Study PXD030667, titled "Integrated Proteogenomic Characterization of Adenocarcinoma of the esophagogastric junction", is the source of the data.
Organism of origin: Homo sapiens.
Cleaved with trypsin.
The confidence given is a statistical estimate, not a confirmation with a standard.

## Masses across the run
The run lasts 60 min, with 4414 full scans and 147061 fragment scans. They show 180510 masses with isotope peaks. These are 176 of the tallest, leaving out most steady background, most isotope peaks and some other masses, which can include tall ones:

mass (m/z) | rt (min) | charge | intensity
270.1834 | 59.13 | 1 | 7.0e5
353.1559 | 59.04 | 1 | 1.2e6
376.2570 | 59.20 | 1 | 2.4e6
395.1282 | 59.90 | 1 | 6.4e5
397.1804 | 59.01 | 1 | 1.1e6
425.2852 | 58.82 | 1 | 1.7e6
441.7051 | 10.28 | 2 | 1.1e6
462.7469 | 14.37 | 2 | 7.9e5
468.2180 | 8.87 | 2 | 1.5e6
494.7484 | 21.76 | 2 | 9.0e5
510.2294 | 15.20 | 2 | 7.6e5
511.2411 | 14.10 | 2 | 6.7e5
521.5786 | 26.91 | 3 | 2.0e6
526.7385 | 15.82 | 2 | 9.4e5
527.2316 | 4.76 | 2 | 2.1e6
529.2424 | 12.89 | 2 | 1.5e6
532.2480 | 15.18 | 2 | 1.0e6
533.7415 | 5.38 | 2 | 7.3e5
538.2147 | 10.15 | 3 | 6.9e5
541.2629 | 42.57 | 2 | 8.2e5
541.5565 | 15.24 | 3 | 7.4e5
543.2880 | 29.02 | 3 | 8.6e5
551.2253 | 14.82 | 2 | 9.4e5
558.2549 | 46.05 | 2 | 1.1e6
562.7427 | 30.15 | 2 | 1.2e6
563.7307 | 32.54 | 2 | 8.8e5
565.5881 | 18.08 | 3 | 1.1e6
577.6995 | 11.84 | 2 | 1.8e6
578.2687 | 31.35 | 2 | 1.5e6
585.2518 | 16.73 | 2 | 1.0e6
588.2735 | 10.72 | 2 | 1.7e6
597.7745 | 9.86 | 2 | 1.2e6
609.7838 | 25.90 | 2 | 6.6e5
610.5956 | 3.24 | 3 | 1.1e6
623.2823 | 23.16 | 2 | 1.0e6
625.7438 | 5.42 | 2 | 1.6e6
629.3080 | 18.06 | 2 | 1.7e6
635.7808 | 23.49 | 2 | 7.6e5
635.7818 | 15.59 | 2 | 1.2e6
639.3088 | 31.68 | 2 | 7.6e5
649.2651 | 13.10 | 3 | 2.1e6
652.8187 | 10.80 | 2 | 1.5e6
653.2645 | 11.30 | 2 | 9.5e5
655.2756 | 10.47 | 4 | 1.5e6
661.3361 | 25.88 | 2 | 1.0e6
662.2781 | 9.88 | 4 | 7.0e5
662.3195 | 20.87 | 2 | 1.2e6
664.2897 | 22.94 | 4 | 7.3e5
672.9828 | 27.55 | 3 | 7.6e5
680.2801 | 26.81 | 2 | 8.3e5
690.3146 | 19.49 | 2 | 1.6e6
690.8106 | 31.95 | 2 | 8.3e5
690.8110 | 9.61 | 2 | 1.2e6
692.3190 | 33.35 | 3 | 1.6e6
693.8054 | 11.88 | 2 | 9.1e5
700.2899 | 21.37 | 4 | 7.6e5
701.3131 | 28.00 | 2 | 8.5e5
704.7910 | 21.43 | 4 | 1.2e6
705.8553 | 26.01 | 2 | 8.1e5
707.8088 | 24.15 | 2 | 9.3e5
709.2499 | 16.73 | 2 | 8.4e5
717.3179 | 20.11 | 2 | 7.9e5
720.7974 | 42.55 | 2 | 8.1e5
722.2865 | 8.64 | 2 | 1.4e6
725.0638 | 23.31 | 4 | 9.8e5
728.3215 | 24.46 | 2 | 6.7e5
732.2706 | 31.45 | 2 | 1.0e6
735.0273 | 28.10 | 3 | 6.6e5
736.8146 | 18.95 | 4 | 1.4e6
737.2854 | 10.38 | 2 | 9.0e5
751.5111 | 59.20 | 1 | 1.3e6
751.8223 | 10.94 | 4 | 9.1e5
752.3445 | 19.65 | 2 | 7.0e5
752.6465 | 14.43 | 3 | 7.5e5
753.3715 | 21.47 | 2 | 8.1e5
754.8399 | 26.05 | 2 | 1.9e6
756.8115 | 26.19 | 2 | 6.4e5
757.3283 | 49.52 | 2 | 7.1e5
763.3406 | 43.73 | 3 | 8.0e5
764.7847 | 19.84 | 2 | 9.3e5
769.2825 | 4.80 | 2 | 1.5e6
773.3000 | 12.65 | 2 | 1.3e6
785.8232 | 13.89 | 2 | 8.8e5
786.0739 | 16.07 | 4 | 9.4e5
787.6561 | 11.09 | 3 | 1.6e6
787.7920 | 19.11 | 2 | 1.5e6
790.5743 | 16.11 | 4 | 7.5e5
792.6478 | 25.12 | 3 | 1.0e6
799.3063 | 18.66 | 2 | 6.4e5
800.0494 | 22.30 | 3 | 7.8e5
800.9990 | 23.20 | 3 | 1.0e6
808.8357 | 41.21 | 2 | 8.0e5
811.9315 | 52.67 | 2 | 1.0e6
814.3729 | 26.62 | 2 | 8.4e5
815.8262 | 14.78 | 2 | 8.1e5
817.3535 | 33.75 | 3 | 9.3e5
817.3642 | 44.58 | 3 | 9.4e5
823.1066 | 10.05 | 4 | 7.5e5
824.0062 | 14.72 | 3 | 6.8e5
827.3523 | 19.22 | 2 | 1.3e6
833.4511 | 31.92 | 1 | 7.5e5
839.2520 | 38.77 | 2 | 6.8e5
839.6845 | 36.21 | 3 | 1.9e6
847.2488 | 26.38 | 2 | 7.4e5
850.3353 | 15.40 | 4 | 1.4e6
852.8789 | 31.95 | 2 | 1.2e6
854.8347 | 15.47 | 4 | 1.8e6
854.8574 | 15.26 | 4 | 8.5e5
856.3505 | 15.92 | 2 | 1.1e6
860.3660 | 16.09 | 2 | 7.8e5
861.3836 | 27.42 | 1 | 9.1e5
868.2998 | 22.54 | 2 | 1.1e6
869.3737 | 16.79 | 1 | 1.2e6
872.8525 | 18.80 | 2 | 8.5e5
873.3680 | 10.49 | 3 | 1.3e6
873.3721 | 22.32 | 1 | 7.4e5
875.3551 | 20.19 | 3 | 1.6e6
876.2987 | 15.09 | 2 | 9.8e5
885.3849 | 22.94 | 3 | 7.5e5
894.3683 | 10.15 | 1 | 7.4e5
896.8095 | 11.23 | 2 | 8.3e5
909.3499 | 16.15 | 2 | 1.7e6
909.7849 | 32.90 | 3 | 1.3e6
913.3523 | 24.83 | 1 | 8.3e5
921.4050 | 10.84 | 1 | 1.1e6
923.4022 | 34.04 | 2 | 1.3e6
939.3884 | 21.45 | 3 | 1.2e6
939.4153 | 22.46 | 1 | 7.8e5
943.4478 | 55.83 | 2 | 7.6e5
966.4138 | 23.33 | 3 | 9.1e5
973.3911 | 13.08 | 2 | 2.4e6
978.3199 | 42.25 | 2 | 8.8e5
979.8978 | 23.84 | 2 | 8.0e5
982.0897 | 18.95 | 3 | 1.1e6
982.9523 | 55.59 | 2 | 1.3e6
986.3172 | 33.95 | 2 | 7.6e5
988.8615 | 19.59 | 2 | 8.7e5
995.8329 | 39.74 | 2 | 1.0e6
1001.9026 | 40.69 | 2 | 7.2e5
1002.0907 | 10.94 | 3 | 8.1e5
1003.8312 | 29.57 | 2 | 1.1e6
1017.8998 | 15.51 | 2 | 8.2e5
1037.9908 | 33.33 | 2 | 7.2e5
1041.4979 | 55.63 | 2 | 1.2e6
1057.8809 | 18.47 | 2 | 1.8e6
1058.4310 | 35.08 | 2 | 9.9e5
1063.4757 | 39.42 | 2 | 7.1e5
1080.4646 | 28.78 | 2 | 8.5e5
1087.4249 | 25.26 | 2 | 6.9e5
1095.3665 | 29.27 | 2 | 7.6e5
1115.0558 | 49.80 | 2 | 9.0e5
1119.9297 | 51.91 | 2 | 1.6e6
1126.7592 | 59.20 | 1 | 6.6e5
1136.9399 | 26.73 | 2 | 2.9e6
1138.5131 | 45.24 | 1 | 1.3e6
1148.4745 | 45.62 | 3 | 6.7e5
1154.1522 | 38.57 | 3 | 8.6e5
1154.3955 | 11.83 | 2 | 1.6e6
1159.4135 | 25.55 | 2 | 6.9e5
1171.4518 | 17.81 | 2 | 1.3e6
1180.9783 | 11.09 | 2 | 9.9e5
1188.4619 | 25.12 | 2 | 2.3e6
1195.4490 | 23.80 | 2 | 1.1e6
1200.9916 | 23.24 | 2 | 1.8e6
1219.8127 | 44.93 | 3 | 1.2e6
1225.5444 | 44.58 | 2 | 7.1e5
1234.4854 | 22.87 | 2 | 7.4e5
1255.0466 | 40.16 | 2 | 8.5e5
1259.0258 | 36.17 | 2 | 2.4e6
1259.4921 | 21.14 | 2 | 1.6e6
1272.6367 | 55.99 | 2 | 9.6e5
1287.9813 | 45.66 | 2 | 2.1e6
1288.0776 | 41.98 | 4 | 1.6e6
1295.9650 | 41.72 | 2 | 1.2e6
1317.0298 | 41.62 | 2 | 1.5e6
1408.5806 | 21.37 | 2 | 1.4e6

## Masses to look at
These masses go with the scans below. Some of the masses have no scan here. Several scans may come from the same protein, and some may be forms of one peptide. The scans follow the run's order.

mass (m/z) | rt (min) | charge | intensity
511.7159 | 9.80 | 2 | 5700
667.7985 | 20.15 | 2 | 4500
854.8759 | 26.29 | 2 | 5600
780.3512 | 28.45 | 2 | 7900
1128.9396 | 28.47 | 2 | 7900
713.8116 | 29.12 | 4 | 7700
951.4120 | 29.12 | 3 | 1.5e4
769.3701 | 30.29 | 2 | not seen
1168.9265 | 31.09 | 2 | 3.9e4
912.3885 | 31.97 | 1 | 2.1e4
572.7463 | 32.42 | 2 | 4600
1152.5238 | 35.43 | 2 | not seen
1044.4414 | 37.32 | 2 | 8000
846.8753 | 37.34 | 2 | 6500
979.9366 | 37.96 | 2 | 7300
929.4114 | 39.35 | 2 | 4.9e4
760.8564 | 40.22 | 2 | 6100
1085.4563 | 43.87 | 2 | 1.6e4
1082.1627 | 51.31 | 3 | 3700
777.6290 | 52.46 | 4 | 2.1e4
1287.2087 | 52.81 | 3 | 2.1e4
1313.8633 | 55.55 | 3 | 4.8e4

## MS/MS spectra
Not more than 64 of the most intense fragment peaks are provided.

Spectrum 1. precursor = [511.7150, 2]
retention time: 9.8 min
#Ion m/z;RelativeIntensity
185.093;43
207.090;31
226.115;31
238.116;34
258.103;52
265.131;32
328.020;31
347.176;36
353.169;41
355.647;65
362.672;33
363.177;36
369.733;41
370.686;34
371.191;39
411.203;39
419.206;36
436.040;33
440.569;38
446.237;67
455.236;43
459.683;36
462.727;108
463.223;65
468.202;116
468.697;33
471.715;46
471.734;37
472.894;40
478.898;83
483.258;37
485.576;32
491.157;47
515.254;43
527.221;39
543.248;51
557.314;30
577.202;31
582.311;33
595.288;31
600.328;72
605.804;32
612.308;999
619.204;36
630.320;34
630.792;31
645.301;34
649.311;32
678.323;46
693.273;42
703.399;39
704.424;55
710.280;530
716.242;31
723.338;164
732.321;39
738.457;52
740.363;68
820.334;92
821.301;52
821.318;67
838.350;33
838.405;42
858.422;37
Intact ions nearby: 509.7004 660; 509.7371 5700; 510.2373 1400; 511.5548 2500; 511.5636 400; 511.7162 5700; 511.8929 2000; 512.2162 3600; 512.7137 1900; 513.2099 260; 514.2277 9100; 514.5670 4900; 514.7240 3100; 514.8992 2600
Fragment assignments:
612.31: y6-H3PO4
710.28: y6
468.20: y8(2+)
462.73: precursor-H3PO4(2+)
820.33: y7-H2O
740.36: y7-H3PO4
446.24: y4
821.32: y7-NH3
355.65: y6(2+)
515.25: y5-H3PO4
185.09: b2
459.68: y8-NH3(2+)
370.69: y7-H3PO4(2+)
838.35: y7
577.20: b5
Top hit: SPQPS(+79.97)PSSR
Match probability: 98%
Protein: FERM, ARHGEF and pleckstrin domain-containing protein 2 (FARP2, O94887)

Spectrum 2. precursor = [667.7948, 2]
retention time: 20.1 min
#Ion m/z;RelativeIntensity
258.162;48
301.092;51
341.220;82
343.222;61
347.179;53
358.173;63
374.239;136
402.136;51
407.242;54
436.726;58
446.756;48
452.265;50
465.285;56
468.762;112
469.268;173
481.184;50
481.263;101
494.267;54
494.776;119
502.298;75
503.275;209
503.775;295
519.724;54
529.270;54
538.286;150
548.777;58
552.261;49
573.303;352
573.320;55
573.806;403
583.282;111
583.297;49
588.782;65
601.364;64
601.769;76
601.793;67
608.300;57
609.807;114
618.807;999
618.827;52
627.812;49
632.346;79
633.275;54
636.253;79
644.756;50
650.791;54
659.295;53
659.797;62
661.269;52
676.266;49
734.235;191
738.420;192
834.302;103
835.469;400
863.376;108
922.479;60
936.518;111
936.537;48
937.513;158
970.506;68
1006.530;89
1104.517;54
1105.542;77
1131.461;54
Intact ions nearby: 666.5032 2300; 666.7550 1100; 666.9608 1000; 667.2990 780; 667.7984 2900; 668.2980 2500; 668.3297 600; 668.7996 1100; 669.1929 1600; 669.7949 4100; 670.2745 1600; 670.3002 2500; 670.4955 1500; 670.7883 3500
Fragment assignments:
618.81: precursor-H3PO4(2+)
835.47: y8
503.28: y10-H3PO4(2+)
738.42: y7
734.24: b6
374.24: y4
468.76: y9(2+)
936.52: y9
863.38: b8-H3PO4
636.25: b6-H3PO4
632.35: internal PHVQVA
502.30: y5
601.36: y6
659.80: precursor-NH3(2+) isotope
1131.46: b10
659.30: precursor-NH3(2+)
301.09: b3-H3PO4
481.18: b8(2+)
552.26: y10(2+)
583.30: y11-H3PO4(2+)
Top hit: AC(+57.02)S(+79.97)TPHVQVAGK
Match probability: 95%
Protein: Rho GTPase-activating protein 6 (ARHGAP6, O43182)

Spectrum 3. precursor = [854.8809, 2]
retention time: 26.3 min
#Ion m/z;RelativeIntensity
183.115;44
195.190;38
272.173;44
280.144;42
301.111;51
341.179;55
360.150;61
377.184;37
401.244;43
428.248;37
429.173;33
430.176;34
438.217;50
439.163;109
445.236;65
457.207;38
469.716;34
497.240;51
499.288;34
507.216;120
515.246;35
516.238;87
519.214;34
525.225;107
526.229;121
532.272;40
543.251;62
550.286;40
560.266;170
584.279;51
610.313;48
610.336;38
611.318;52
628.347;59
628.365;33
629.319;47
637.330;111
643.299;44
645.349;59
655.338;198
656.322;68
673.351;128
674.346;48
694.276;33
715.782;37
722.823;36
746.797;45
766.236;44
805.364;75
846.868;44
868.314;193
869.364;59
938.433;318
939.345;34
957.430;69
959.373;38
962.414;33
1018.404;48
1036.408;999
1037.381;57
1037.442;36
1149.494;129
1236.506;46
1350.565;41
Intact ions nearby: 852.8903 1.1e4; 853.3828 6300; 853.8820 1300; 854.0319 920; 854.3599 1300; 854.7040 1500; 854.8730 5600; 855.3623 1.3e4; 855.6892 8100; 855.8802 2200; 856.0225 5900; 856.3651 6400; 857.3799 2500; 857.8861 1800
Fragment assignments:
1036.41: y9
938.43: y9-H3PO4
655.34: b7-H2O
868.31: y7
560.27: b6
1149.49: y10
673.35: b7
439.16: y3
656.32: b7-NH3
543.25: b6-NH3
360.15: internal SSAN
341.18: b4-H2O
584.28: y5-H3PO4
1018.40: y9-H2O
1236.51: y11
183.12: b2-H2O
272.17: y2
1350.57: y12
532.27: a6
939.35: y8
469.72: y9-H3PO4(2+)
Top hit: LSSANSLPAGEQDS(+79.97)PR
Match probability: 99%
Protein: Rho GTPase-activating protein 6 (ARHGAP6, O43182)

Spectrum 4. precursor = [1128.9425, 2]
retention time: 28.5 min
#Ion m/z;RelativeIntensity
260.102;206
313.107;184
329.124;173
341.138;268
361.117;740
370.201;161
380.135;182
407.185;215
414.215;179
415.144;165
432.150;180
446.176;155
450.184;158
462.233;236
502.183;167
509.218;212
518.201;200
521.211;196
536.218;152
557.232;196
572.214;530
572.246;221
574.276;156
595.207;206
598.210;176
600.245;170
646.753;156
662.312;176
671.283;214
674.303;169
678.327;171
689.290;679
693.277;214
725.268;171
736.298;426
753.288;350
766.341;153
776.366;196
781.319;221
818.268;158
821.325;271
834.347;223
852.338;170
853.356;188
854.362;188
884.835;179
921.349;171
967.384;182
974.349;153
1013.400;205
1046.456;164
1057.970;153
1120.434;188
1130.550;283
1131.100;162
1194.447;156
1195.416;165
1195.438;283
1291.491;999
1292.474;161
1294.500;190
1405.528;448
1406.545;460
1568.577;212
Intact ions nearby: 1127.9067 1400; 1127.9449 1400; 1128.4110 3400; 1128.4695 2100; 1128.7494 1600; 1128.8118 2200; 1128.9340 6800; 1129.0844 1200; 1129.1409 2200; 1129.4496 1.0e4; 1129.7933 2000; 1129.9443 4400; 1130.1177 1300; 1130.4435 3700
Fragment assignments:
1291.49: y11
361.12: internal C(+57.02)AE
689.29: b7
1405.53: y12
821.33: y7
462.23: y4
834.35: b8-H2O
671.28: b7-H2O
1568.58: y13
1120.43: precursor-NH3(2+)
432.15: internal C(+57.02)AEA
884.84: y15(2+)
600.25: b6-H2O
1194.45: y10
Top hit: ASVC(+57.02)AEAYNPDEEEDDAESR
Match probability: 90%
Protein: cAMP-dependent protein kinase type II-beta regulatory subunit (PRKAR2B, P31323)

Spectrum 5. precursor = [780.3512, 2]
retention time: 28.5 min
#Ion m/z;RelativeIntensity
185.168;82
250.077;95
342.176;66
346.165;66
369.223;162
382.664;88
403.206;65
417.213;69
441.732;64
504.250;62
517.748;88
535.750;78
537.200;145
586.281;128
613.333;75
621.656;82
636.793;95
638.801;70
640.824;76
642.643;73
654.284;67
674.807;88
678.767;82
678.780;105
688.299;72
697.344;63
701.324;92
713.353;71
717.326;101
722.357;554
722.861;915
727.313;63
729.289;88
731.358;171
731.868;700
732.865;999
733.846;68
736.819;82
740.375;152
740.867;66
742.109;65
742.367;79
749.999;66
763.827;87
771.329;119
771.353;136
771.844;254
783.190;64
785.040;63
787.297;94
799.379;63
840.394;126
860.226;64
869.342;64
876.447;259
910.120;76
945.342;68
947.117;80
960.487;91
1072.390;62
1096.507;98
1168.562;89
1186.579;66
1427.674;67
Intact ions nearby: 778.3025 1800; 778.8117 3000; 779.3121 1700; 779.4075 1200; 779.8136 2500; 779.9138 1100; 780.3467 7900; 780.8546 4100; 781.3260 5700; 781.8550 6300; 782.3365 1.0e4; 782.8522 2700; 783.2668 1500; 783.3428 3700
Fragment assignments:
876.45: y7
771.84: precursor-NH3(2+)
731.36: precursor-H3PO4(2+)
771.35: precursor-H2O(2+)
586.28: b6-H3PO4
717.33: b7-H3PO4
636.79: y10(2+)
701.32: y11(2+)
960.49: y8-NH3
1186.58: b11-H3PO4
1072.39: b9
Top hit: ASEKS(+79.97)TMEQLVEK
Match probability: 80%
Other possibilities: ASEKST(+79.97)MEQLVEK (confidence 20%)
The site of the modification is ambiguous.
Protein: Myotubularin-related protein 13 (SBF2, Q86WG5)

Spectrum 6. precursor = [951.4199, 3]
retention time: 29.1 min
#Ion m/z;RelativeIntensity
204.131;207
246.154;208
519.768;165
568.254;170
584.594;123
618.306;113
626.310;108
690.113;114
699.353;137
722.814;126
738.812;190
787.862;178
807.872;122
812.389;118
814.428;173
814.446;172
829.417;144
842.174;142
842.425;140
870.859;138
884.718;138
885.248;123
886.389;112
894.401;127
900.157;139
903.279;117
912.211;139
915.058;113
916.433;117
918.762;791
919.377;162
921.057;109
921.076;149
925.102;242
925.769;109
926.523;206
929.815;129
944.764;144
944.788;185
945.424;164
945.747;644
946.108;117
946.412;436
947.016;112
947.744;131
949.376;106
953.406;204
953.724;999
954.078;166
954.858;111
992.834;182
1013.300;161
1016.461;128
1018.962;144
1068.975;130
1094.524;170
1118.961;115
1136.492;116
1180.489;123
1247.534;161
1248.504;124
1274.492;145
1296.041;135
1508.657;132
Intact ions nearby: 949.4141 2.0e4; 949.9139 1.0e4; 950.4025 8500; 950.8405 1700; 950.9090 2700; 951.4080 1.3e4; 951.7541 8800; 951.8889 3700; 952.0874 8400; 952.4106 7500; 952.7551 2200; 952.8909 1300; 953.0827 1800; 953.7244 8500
Fragment assignments:
918.76: precursor-H3PO4(3+)
945.75: precursor-NH3(3+)
246.15: y2
787.86: b13(2+)
568.25: b9(2+)
945.42: precursor-H2O(3+)
1068.98: y19-H3PO4(2+)
1016.46: b17(2+)
618.31: b5
949.38: y8
Top hit: TVC(+57.02)TRPPRS(+79.97)PNEVSLEQESEDDAR
Match probability: 85%
Protein: FERM, ARHGEF and pleckstrin domain-containing protein 2 (FARP2, O94887)

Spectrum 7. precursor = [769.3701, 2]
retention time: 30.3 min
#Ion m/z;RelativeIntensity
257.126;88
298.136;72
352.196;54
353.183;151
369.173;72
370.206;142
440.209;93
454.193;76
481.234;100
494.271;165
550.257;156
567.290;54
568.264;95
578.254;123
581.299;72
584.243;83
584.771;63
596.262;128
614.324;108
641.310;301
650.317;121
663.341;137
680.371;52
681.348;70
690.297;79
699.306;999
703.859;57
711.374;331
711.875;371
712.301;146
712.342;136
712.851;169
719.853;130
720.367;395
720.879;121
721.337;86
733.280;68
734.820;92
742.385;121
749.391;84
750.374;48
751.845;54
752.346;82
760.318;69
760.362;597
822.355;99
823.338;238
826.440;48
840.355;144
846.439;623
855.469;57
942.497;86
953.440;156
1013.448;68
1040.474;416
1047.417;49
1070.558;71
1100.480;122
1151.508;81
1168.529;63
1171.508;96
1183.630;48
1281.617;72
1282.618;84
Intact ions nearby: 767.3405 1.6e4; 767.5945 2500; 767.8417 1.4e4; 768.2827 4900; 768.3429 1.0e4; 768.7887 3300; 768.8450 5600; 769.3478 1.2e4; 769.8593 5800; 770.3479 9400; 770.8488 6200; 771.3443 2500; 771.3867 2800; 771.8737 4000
Fragment assignments:
760.36: precursor-H2O(2+)
1040.47: y8
641.31: y10(2+)
823.34: y6-NH3
953.44: y7
353.18: b3-NH3
712.30: y5
840.36: y6
370.21: b3
742.39: y6-H3PO4
614.32: y5-H3PO4
481.23: b4-NH3
822.36: y6-H2O
568.26: b5-NH3
257.13: b2
942.50: y8-H3PO4
1282.62: y10 isotope
584.24: y4
1151.51: y9-NH3
1281.62: y10
1070.56: y9-H3PO4
681.35: b6-NH3
1168.53: y9
584.77: y9(2+)
855.47: y7-H3PO4
352.20: b3-H2O
567.29: b5-H2O
680.37: b6-H2O
1183.63: y10-H3PO4
826.44: b7
Top hit: QQIQSIQQS(+79.97)IER
Match probability: 99%
Protein: NHP2-like protein 1 (SNU13, P55769)

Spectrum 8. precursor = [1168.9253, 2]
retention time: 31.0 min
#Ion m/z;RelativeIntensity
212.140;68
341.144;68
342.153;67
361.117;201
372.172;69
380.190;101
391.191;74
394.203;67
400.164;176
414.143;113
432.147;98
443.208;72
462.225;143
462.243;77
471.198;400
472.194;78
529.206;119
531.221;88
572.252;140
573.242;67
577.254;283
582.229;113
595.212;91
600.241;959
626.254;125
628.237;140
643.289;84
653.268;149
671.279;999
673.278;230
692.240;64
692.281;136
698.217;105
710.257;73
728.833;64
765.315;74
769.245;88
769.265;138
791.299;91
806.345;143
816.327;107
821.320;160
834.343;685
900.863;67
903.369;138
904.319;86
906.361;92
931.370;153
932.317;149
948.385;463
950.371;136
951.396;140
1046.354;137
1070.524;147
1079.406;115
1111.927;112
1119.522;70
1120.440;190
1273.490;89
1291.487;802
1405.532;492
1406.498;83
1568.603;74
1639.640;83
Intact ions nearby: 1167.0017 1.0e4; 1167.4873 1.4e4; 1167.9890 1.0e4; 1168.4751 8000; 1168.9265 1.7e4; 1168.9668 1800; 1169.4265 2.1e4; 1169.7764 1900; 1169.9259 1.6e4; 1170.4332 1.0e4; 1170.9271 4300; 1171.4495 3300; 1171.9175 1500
Against scan 4, the neutral mass is about 79.97 Da heavier. The peaks in common include that scan's y4, y7, y11, y12 and y13. Moved by the same mass: scan 4's b7 to 769.27.
Fragment assignments:
671.28: b7-H3PO4
600.24: b6-H3PO4
1291.49: y11
834.34: b8-H3PO4
1405.53: y12
948.39: b9-H3PO4
471.20: b5-H3PO4
577.25: y5
361.12: internal C(+57.02)AE
400.16: b4-H3PO4
821.32: y7
932.32: b8
462.23: y4
769.27: b7
1046.35: b9
692.28: y6
950.37: y8
1079.41: y9
698.22: b6
1273.49: y11-H2O
904.32: a8
1639.64: y14
391.19: y3
1568.60: y13
Top hit: AS(+79.97)VC(+57.02)AEAYNPDEEEDDAESR
Match probability: 99%
Protein: cAMP-dependent protein kinase type II-beta regulatory subunit (PRKAR2B, P31323)

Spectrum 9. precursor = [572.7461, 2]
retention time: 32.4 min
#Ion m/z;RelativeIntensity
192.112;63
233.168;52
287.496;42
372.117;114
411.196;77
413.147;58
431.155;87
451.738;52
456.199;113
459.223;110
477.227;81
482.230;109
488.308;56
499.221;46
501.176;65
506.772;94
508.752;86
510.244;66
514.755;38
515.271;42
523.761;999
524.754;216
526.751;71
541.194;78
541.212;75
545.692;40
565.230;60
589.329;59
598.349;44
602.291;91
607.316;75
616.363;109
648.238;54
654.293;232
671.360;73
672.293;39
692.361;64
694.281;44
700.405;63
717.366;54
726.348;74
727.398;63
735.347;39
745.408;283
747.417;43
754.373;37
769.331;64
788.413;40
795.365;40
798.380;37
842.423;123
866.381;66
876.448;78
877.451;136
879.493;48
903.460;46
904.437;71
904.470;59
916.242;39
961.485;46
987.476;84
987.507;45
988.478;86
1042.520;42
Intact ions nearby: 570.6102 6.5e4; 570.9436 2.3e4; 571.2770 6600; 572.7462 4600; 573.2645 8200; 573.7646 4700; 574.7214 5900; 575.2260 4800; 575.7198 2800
Fragment assignments:
523.76: precursor-H3PO4(2+)
745.41: y6
616.36: y5
431.16: b4-H3PO4
876.45: y7
727.40: y6-H2O
488.31: y4
598.35: y5-H2O
672.29: b6-H3PO4
Top hit: S(+79.97)TMEQLVEK
Match probability: 80%
Other possibilities: ST(+79.97)MEQLVEK (confidence 15%)
The site of the modification is ambiguous.
Protein: Myotubularin-related protein 13 (SBF2, Q86WG5)

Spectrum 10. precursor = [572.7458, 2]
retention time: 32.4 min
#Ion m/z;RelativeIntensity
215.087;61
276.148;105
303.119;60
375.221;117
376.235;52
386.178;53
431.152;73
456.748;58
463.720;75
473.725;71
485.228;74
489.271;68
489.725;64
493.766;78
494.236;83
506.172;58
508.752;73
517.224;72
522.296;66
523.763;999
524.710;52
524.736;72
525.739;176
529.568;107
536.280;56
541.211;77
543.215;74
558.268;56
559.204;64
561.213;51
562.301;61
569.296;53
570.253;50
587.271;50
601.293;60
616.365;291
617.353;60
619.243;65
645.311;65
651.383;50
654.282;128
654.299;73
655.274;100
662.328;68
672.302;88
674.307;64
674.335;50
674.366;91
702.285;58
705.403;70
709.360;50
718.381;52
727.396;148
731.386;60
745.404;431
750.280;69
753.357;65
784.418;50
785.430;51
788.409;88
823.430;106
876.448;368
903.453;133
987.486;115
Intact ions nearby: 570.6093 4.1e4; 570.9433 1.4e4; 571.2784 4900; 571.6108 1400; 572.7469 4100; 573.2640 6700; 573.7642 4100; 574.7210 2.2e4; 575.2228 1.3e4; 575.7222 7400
Fragment assignments:
523.76: precursor-H3PO4(2+)
745.40: y6
876.45: y7
616.37: y5
727.40: y6-H2O
375.22: y3
672.30: b6-H3PO4
431.15: b4-H3PO4
Top hit: S(+79.97)TMEQLVEK
Match probability: 95%
Protein: Myotubularin-related protein 13 (SBF2, Q86WG5)

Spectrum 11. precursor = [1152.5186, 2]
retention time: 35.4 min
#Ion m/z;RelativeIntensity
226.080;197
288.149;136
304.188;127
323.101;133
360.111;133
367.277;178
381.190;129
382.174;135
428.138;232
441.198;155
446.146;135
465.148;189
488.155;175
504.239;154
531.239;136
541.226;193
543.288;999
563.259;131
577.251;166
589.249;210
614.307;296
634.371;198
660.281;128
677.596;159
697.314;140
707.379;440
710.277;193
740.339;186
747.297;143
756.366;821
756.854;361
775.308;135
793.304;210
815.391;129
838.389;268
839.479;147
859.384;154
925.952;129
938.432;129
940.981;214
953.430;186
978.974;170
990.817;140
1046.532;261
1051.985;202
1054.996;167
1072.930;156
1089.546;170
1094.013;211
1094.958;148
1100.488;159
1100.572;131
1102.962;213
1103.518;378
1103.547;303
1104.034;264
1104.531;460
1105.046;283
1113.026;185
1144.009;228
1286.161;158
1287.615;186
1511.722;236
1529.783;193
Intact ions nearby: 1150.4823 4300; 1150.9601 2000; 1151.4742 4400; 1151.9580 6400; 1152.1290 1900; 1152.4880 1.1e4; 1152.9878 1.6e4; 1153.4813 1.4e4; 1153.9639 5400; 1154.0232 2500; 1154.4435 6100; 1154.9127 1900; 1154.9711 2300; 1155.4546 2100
Fragment assignments:
543.29: y5
756.37: y13(2+)
707.38: y13-H3PO4(2+)
1103.55: precursor-H3PO4(2+)
838.39: y7
1511.72: y13
1144.01: precursor-NH3(2+)
710.28: y6
577.25: b6
1100.49: b11-NH3
839.48: y8-H3PO4
446.15: b5-H2O
775.31: b8-H2O
660.28: b7-H2O
Top hit: DSSSSLTDPQVSYVKS(+79.97)PAAER
Match probability: 90%
Protein: FERM, ARHGEF and pleckstrin domain-containing protein 2 (FARP2, O94887)

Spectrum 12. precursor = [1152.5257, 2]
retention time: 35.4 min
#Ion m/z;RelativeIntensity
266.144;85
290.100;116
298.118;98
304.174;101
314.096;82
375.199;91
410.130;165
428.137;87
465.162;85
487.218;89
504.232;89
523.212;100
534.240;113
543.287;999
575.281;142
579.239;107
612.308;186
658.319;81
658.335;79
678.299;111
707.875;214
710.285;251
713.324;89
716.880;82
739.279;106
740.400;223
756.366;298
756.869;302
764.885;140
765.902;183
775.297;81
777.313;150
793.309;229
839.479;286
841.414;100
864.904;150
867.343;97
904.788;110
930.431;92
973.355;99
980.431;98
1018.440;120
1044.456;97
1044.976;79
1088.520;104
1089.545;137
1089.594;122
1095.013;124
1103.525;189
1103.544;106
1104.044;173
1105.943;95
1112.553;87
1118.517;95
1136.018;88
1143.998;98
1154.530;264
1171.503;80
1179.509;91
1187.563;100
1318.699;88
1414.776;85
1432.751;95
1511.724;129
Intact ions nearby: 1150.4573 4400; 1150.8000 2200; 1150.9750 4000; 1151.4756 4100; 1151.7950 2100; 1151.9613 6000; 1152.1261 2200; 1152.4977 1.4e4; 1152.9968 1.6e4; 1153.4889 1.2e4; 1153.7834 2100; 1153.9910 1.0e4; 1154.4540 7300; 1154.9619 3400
Same precursor as scan 11 and at about the same time. The peaks in common include scan 11's y5, y6, y13 and y13(2+).
Fragment assignments:
543.29: y5
756.87: y13(2+) isotope
756.37: y13(2+)
839.48: y8-H3PO4
710.29: y6
793.31: b8
740.40: y7-H3PO4
1103.53: precursor-H3PO4(2+)
612.31: y6-H3PO4
575.28: internal PQVSY
764.89: y14-H3PO4(2+)
1511.72: y13
1095.01: y20(2+)
1018.44: b10
290.10: b3
678.30: b7
1187.56: y10
1144.00: precursor-NH3(2+)
375.20: y3
775.30: b8-H2O
Top hit: DSSSSLTDPQVSYVKS(+79.97)PAAER
Match probability: 99%
Protein: FERM, ARHGEF and pleckstrin domain-containing protein 2 (FARP2, O94887)

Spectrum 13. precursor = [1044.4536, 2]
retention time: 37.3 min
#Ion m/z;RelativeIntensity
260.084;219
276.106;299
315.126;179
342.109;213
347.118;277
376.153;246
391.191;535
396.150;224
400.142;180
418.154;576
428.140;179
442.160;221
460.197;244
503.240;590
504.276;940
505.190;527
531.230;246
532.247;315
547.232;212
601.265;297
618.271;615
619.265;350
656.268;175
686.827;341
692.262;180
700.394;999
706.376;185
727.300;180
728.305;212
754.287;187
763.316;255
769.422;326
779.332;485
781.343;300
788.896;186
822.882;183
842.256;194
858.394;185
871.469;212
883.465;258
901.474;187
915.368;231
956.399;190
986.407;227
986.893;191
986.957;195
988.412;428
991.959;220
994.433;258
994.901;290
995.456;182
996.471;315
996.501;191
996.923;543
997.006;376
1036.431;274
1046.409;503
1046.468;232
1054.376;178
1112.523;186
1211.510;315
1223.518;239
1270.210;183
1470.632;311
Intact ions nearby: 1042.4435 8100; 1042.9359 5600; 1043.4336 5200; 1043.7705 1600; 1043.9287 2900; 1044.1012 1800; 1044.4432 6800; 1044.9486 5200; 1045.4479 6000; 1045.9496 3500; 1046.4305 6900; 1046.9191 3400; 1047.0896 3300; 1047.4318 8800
Fragment assignments:
700.39: y6
504.28: y4
618.27: b7
503.24: a6
418.15: b5
391.19: y3
779.33: y13(2+)
686.83: y12-H3PO4(2+)
769.42: y7-H3PO4
1470.63: y12
347.12: internal SSGD
883.47: y8-H3PO4
531.23: b6
260.08: internal SGD
956.40: y17-H2O(2+)
1112.52: y10-H3PO4
995.46: precursor-H3PO4(2+)
400.14: b5-H2O
727.30: y12-NH3(2+)
Top hit: ASSGDISPYDNNS(+79.97)PVLSER
Match probability: 98%
Protein: Rho GTPase-activating protein 6 (ARHGAP6, O43182)

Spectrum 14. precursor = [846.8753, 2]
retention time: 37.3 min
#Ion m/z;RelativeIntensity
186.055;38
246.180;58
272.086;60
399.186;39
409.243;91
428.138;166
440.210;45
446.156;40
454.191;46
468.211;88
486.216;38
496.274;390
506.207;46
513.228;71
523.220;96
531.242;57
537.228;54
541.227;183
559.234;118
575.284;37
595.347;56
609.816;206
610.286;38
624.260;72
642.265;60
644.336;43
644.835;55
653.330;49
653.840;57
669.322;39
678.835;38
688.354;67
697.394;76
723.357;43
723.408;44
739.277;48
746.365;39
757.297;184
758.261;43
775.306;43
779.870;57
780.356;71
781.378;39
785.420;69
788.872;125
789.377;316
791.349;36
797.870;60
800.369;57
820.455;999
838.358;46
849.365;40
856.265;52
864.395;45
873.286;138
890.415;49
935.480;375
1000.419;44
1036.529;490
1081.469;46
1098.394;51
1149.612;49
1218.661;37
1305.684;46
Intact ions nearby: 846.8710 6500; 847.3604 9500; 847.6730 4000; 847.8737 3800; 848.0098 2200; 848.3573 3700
Fragment assignments:
820.46: y7
1036.53: y9
496.27: y4
935.48: y8
609.82: y11-H3PO4(2+)
873.29: b8
559.23: b6-H3PO4
409.24: y3
780.36: y14-H2O(2+)
272.09: b3-H2O
246.18: y2
595.35: y5
1098.39: b10
1149.61: y10
653.33: y12-H3PO4(2+)
838.36: precursor-NH3(2+)
440.21: internal DPQV
1000.42: b10-H3PO4
723.41: y6
758.26: b7
775.31: b8-H3PO4
575.28: internal PQVSY
Top hit: DSSSS(+79.97)LTDPQVSYVK
Match probability: 65%
Other possibilities: DSSS(+79.97)SLTDPQVSYVK (confidence 25%)
The site of the modification is ambiguous.
Protein: FERM, ARHGEF and pleckstrin domain-containing protein 2 (FARP2, O94887)

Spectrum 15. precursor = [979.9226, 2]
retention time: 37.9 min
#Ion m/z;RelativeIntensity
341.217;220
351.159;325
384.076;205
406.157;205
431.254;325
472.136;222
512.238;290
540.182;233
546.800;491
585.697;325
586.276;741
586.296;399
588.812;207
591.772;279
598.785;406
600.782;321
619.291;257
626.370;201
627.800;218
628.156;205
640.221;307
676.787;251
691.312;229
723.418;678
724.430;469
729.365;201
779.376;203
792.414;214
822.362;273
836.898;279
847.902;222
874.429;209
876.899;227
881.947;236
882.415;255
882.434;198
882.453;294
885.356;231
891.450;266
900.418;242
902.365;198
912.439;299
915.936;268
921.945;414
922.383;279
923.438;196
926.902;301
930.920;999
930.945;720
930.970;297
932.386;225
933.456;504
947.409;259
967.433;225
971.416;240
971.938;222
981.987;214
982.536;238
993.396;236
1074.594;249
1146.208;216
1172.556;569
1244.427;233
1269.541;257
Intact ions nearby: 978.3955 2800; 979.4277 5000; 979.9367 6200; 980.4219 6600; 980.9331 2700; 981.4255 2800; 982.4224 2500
Fragment assignments:
586.28: y10(2+)
930.95: precursor-H3PO4(2+)
723.42: y6
836.90: y15-H3PO4(2+)
676.79: y11(2+)
971.42: precursor-NH3(2+)
885.36: b8
627.80: y11-H3PO4(2+)
779.38: y14-H3PO4(2+)
626.37: y5
Top hit: STDVGFT(+79.97)PPSS(+79.97)PPTRPR
Match probability: 70%
Other possibilities: STDVGFTPPS(+79.97)S(+79.97)PPTRPR (confidence 10%); STDVGFT(+79.97)PPS(+79.97)SPPTRPR (confidence 5%)
The site of the modification is ambiguous.
Protein: Kinesin-like protein KIF21B (KIF21B, O75037)

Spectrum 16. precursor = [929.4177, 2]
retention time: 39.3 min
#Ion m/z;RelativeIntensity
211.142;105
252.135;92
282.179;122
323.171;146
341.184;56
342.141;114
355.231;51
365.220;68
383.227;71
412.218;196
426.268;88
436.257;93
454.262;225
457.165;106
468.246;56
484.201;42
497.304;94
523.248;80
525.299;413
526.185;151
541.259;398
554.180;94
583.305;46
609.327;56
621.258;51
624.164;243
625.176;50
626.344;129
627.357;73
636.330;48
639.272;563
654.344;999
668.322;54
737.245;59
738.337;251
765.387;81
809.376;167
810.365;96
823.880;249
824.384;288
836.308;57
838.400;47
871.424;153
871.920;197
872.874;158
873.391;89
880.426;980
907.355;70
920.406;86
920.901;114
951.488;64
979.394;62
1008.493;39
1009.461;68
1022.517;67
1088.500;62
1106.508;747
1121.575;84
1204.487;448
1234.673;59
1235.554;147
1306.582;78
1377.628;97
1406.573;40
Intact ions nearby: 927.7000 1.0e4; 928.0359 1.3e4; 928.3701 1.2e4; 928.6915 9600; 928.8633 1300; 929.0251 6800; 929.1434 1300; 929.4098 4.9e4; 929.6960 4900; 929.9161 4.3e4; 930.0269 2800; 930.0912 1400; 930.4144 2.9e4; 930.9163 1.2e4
Fragment assignments: none
Top hit: unidentified

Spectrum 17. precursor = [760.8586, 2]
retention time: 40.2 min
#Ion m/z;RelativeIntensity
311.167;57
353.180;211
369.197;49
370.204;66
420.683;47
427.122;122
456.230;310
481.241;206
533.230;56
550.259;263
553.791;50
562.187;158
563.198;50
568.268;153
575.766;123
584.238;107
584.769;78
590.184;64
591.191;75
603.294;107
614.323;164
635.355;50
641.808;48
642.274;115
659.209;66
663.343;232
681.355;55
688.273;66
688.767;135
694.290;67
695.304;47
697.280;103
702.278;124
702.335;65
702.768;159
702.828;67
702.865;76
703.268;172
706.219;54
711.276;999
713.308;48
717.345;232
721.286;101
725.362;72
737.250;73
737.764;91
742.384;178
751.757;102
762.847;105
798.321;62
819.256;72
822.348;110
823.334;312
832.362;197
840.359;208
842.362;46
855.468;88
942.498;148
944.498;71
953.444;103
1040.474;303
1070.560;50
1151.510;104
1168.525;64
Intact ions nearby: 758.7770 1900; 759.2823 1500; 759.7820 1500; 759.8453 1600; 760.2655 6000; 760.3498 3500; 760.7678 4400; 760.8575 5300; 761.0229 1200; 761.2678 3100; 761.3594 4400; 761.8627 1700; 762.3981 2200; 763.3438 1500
Against scan 7, the neutral mass is about 17.02 Da lighter. Recurring here: scan 7's y4, y6, y7, y8, y9 and y9(2+). Shifted by that mass: scan 7's b3 to 353.18.
Fragment assignments:
823.33: y6-NH3
1040.47: y8
550.26: b5-H2O
663.34: b6-H2O
353.18: b3
840.36: y6
481.24: b4
742.38: y6-H3PO4
614.32: y5-H3PO4
568.27: b5
942.50: y8-H3PO4
575.77: y9-H2O(2+)
822.35: y6-H2O
584.24: y4
1151.51: y9-NH3
953.44: y7
855.47: y7-H3PO4
584.77: y9(2+)
694.29: y5-H2O
370.20: internal QIQ
1168.53: y9
681.36: b6
1070.56: y9-H3PO4
420.68: y6(2+)
Top hit: (-17.03)-QQIQSIQQS(+79.97)IER
Match probability: 99%
Protein: NHP2-like protein 1 (SNU13, P55769)

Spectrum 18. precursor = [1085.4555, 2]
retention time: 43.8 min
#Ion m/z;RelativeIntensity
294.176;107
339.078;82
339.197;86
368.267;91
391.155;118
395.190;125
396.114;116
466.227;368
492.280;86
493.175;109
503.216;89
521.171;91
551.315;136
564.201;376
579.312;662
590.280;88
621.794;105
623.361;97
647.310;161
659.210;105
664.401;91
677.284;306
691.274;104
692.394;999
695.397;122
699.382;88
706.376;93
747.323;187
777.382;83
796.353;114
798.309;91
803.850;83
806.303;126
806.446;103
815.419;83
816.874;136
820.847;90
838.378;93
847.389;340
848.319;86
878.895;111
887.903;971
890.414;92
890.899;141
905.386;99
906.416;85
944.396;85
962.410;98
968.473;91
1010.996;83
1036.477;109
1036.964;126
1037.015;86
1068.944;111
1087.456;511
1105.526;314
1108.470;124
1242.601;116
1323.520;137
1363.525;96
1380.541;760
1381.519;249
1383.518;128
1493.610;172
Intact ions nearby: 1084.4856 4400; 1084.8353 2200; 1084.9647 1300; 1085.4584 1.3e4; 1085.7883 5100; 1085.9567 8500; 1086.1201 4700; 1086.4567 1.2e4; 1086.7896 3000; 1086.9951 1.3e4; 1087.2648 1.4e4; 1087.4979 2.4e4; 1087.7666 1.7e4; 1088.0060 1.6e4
Fragment assignments:
692.39: b7-H3PO4
887.90: y19(2+)
1380.54: y15
579.31: b6-H3PO4
564.20: b5
466.23: b5-H3PO4
847.39: b8
677.28: b6
747.32: y16(2+)
1493.61: y16
647.31: y7
1323.52: b13
395.19: b4-H3PO4
396.11: b3
878.90: y19-H2O(2+)
493.18: b4
1036.48: precursor-H3PO4(2+)
806.45: b9-H3PO4
962.41: y10
1363.53: y15-NH3
590.28: y6
944.40: y10-H2O
803.85: y17(2+)
Top hit: S(+79.97)LDPALIGGC(+57.02)GSDEAGAEGSAR
Match probability: 99%
Protein: Rho GTPase-activating protein 6 (ARHGAP6, O43182)

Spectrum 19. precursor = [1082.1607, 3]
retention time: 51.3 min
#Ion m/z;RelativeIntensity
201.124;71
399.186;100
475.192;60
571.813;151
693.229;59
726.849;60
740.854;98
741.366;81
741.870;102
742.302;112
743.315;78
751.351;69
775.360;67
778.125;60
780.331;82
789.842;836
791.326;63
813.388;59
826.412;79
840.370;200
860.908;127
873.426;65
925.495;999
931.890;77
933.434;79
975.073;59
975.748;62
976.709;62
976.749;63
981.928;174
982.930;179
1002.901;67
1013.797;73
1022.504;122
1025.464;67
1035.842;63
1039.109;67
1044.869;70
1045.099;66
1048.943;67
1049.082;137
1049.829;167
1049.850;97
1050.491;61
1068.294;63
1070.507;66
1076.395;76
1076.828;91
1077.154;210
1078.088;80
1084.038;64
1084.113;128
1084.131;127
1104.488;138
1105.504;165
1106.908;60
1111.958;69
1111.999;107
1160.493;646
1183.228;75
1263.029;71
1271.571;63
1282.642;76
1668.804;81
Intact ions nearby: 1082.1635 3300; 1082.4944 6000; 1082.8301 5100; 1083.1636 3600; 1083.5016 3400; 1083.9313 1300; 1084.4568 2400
Fragment assignments: none
Top hit: none found

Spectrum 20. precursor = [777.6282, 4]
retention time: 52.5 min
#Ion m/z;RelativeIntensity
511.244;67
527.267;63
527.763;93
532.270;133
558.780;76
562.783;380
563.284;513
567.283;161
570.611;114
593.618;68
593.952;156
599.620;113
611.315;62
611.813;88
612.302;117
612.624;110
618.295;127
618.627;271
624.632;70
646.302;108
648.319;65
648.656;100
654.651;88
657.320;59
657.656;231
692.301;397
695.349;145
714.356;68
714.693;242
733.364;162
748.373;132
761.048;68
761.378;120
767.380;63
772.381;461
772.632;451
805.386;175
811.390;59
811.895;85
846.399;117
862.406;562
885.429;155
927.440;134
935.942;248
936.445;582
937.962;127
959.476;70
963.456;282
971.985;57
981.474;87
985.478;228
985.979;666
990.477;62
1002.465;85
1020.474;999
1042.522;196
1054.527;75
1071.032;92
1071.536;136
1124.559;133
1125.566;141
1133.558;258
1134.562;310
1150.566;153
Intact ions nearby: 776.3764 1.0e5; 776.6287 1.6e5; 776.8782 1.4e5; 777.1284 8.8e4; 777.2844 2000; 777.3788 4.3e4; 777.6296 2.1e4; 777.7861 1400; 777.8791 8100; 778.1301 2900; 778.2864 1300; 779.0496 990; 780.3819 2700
Fragment assignments: none
Top hit: unidentified

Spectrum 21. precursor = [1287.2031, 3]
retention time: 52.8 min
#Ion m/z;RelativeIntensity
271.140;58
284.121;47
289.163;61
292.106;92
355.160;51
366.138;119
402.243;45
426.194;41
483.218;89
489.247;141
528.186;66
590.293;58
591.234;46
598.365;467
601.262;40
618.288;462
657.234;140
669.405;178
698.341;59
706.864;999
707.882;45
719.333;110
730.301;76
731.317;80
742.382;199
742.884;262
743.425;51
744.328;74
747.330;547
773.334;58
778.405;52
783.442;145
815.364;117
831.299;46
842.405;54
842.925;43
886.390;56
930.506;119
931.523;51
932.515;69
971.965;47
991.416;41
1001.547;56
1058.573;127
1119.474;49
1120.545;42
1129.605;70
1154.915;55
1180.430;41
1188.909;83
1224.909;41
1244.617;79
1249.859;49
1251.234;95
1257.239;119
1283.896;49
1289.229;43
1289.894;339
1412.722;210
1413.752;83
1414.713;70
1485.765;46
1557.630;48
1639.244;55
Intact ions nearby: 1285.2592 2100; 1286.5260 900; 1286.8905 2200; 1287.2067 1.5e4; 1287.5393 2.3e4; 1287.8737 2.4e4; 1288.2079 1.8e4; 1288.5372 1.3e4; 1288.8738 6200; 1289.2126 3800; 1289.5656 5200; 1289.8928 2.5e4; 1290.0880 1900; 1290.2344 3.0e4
Fragment assignments:
706.86: y14(2+)
747.33: b7
598.37: y5
618.29: b6
742.88: y15(2+) isotope
1412.72: y14
742.38: y15(2+)
669.41: y6
783.44: y7
489.25: b5
1058.57: y10
930.51: y8
719.33: a7
483.22: internal PADAGA
1244.62: y12
730.30: b7-NH3
1129.61: y11
289.16: y2
698.34: y14-NH3(2+)
271.14: b3
590.29: a6
1001.55: y9
355.16: internal APAD
1119.47: b10
284.12: internal PAD
402.24: y3
991.42: b9
601.26: b6-NH3
Top hit: GVNFAEEPM(+15.99)QSDS(+79.97)EDGEEEEAAPADAGAFNAPVINR
Match probability: 55%
Other possibilities: GVNFAEEPM(+15.99)QS(+79.97)DSEDGEEEEAAPADAGAFNAPVINR (confidence 40%)
The site of the modification is ambiguous.
Protein: cAMP-dependent protein kinase type II-beta regulatory subunit (PRKAR2B, P31323)

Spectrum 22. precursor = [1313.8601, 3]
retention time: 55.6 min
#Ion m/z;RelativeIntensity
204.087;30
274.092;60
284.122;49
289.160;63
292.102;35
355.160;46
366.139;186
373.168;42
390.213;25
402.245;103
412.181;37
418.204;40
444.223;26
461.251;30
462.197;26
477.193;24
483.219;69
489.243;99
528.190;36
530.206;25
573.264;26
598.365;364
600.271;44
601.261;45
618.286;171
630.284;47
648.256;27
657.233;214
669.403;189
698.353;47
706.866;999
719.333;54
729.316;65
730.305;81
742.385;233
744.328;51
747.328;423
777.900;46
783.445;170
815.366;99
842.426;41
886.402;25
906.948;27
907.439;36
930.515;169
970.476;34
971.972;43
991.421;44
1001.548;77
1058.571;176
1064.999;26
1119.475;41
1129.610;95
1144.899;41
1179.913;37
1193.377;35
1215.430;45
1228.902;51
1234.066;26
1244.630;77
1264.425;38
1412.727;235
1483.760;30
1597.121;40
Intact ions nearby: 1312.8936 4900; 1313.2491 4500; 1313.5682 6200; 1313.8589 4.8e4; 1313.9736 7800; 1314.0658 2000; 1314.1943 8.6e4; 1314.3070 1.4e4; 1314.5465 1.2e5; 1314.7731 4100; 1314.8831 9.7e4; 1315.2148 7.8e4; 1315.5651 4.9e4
Fragment assignments:
706.87: y14(2+)
747.33: b7
598.37: y5
1412.73: y14
742.39: y15(2+)
669.40: y6
1058.57: y10
618.29: b6
783.45: y7
930.52: y8
402.25: y3
489.24: b5
1129.61: y11
730.31: b7-NH3
1244.63: y12
1001.55: y9
483.22: internal PADAGA
729.32: b7-H2O
289.16: y2
719.33: a7
284.12: internal PAD
698.35: y14-NH3(2+)
355.16: internal APAD
777.90: y16(2+)
601.26: b6-NH3
991.42: b9
600.27: b6-H2O
1119.48: b10
842.43: y17(2+)
418.20: b4
1597.12: y29(2+)
412.18: internal PADAG
1483.76: y15
461.25: a5
906.95: y18(2+)
462.20: internal NFAE
390.21: a4
Top hit: GVNFAEEPM(+15.99)QS(+79.97)DS(+79.97)EDGEEEEAAPADAGAFNAPVINR
Match probability: 99%
Protein: cAMP-dependent protein kinase type II-beta regulatory subunit (PRKAR2B, P31323)

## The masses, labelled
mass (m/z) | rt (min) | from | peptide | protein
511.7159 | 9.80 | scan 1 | SPQPS(+79.97)PSSR | FARP2
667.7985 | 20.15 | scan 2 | AC(+57.02)S(+79.97)TPHVQVAGK | ARHGAP6
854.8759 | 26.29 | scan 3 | LSSANSLPAGEQDS(+79.97)PR | ARHGAP6
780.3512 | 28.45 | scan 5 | ASEKS(+79.97)TMEQLVEK (site uncertain) | SBF2
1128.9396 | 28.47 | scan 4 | ASVC(+57.02)AEAYNPDEEEDDAESR | PRKAR2B
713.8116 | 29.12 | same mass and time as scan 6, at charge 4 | TVC(+57.02)TRPPRS(+79.97)PNEVSLEQESEDDAR | FARP2
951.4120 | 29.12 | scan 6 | TVC(+57.02)TRPPRS(+79.97)PNEVSLEQESEDDAR | FARP2
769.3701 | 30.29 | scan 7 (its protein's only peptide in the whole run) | QQIQSIQQS(+79.97)IER | SNU13 (rests on one peptide)
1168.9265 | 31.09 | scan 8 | AS(+79.97)VC(+57.02)AEAYNPDEEEDDAESR | PRKAR2B
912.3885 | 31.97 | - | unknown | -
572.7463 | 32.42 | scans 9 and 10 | S(+79.97)TMEQLVEK | SBF2
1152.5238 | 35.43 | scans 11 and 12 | DSSSSLTDPQVSYVKS(+79.97)PAAER | FARP2
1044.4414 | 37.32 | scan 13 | ASSGDISPYDNNS(+79.97)PVLSER | ARHGAP6
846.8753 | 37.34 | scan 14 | DSSSS(+79.97)LTDPQVSYVK (site uncertain) | FARP2
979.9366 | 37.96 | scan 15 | STDVGFT(+79.97)PPSS(+79.97)PPTRPR (site uncertain) | KIF21B
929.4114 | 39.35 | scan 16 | unknown | -
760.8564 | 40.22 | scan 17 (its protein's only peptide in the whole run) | (-17.03)-QQIQSIQQS(+79.97)IER | SNU13 (rests on one peptide)
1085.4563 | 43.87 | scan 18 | S(+79.97)LDPALIGGC(+57.02)GSDEAGAEGSAR | ARHGAP6
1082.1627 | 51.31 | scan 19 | unknown | -
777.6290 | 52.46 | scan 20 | unknown | -
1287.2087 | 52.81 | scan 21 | GVNFAEEPM(+15.99)QSDS(+79.97)EDGEEEEAAPADAGAFNAPVINR (site uncertain) | PRKAR2B
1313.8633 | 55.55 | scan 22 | GVNFAEEPM(+15.99)QS(+79.97)DS(+79.97)EDGEEEEAAPADAGAFNAPVINR | PRKAR2B

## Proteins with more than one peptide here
- Scans 1, 6, 11, 12 and 14: 4 peptides of FERM, ARHGEF and pleckstrin domain-containing protein 2 (FARP2, O94887). These scans cover residues 424-444, 476-484 and 868-891 of its 1054 residues.
- Scans 2, 3, 13 and 18: 4 peptides of Rho GTPase-activating protein 6 (ARHGAP6, O43182). These scans cover residues 37-58, 661-679, 818-829 and 926-941 of its 974 residues.
- Scans 4, 8, 21 and 22: 2 peptides of cAMP-dependent protein kinase type II-beta regulatory subunit (PRKAR2B, P31323). These scans cover residues 73-108 and 113-132 of its 418 residues.
- Scans 5, 9 and 10: 2 peptides of Myotubularin-related protein 13 (SBF2, Q86WG5). These scans cover residues 1100-1112 of its 1849 residues.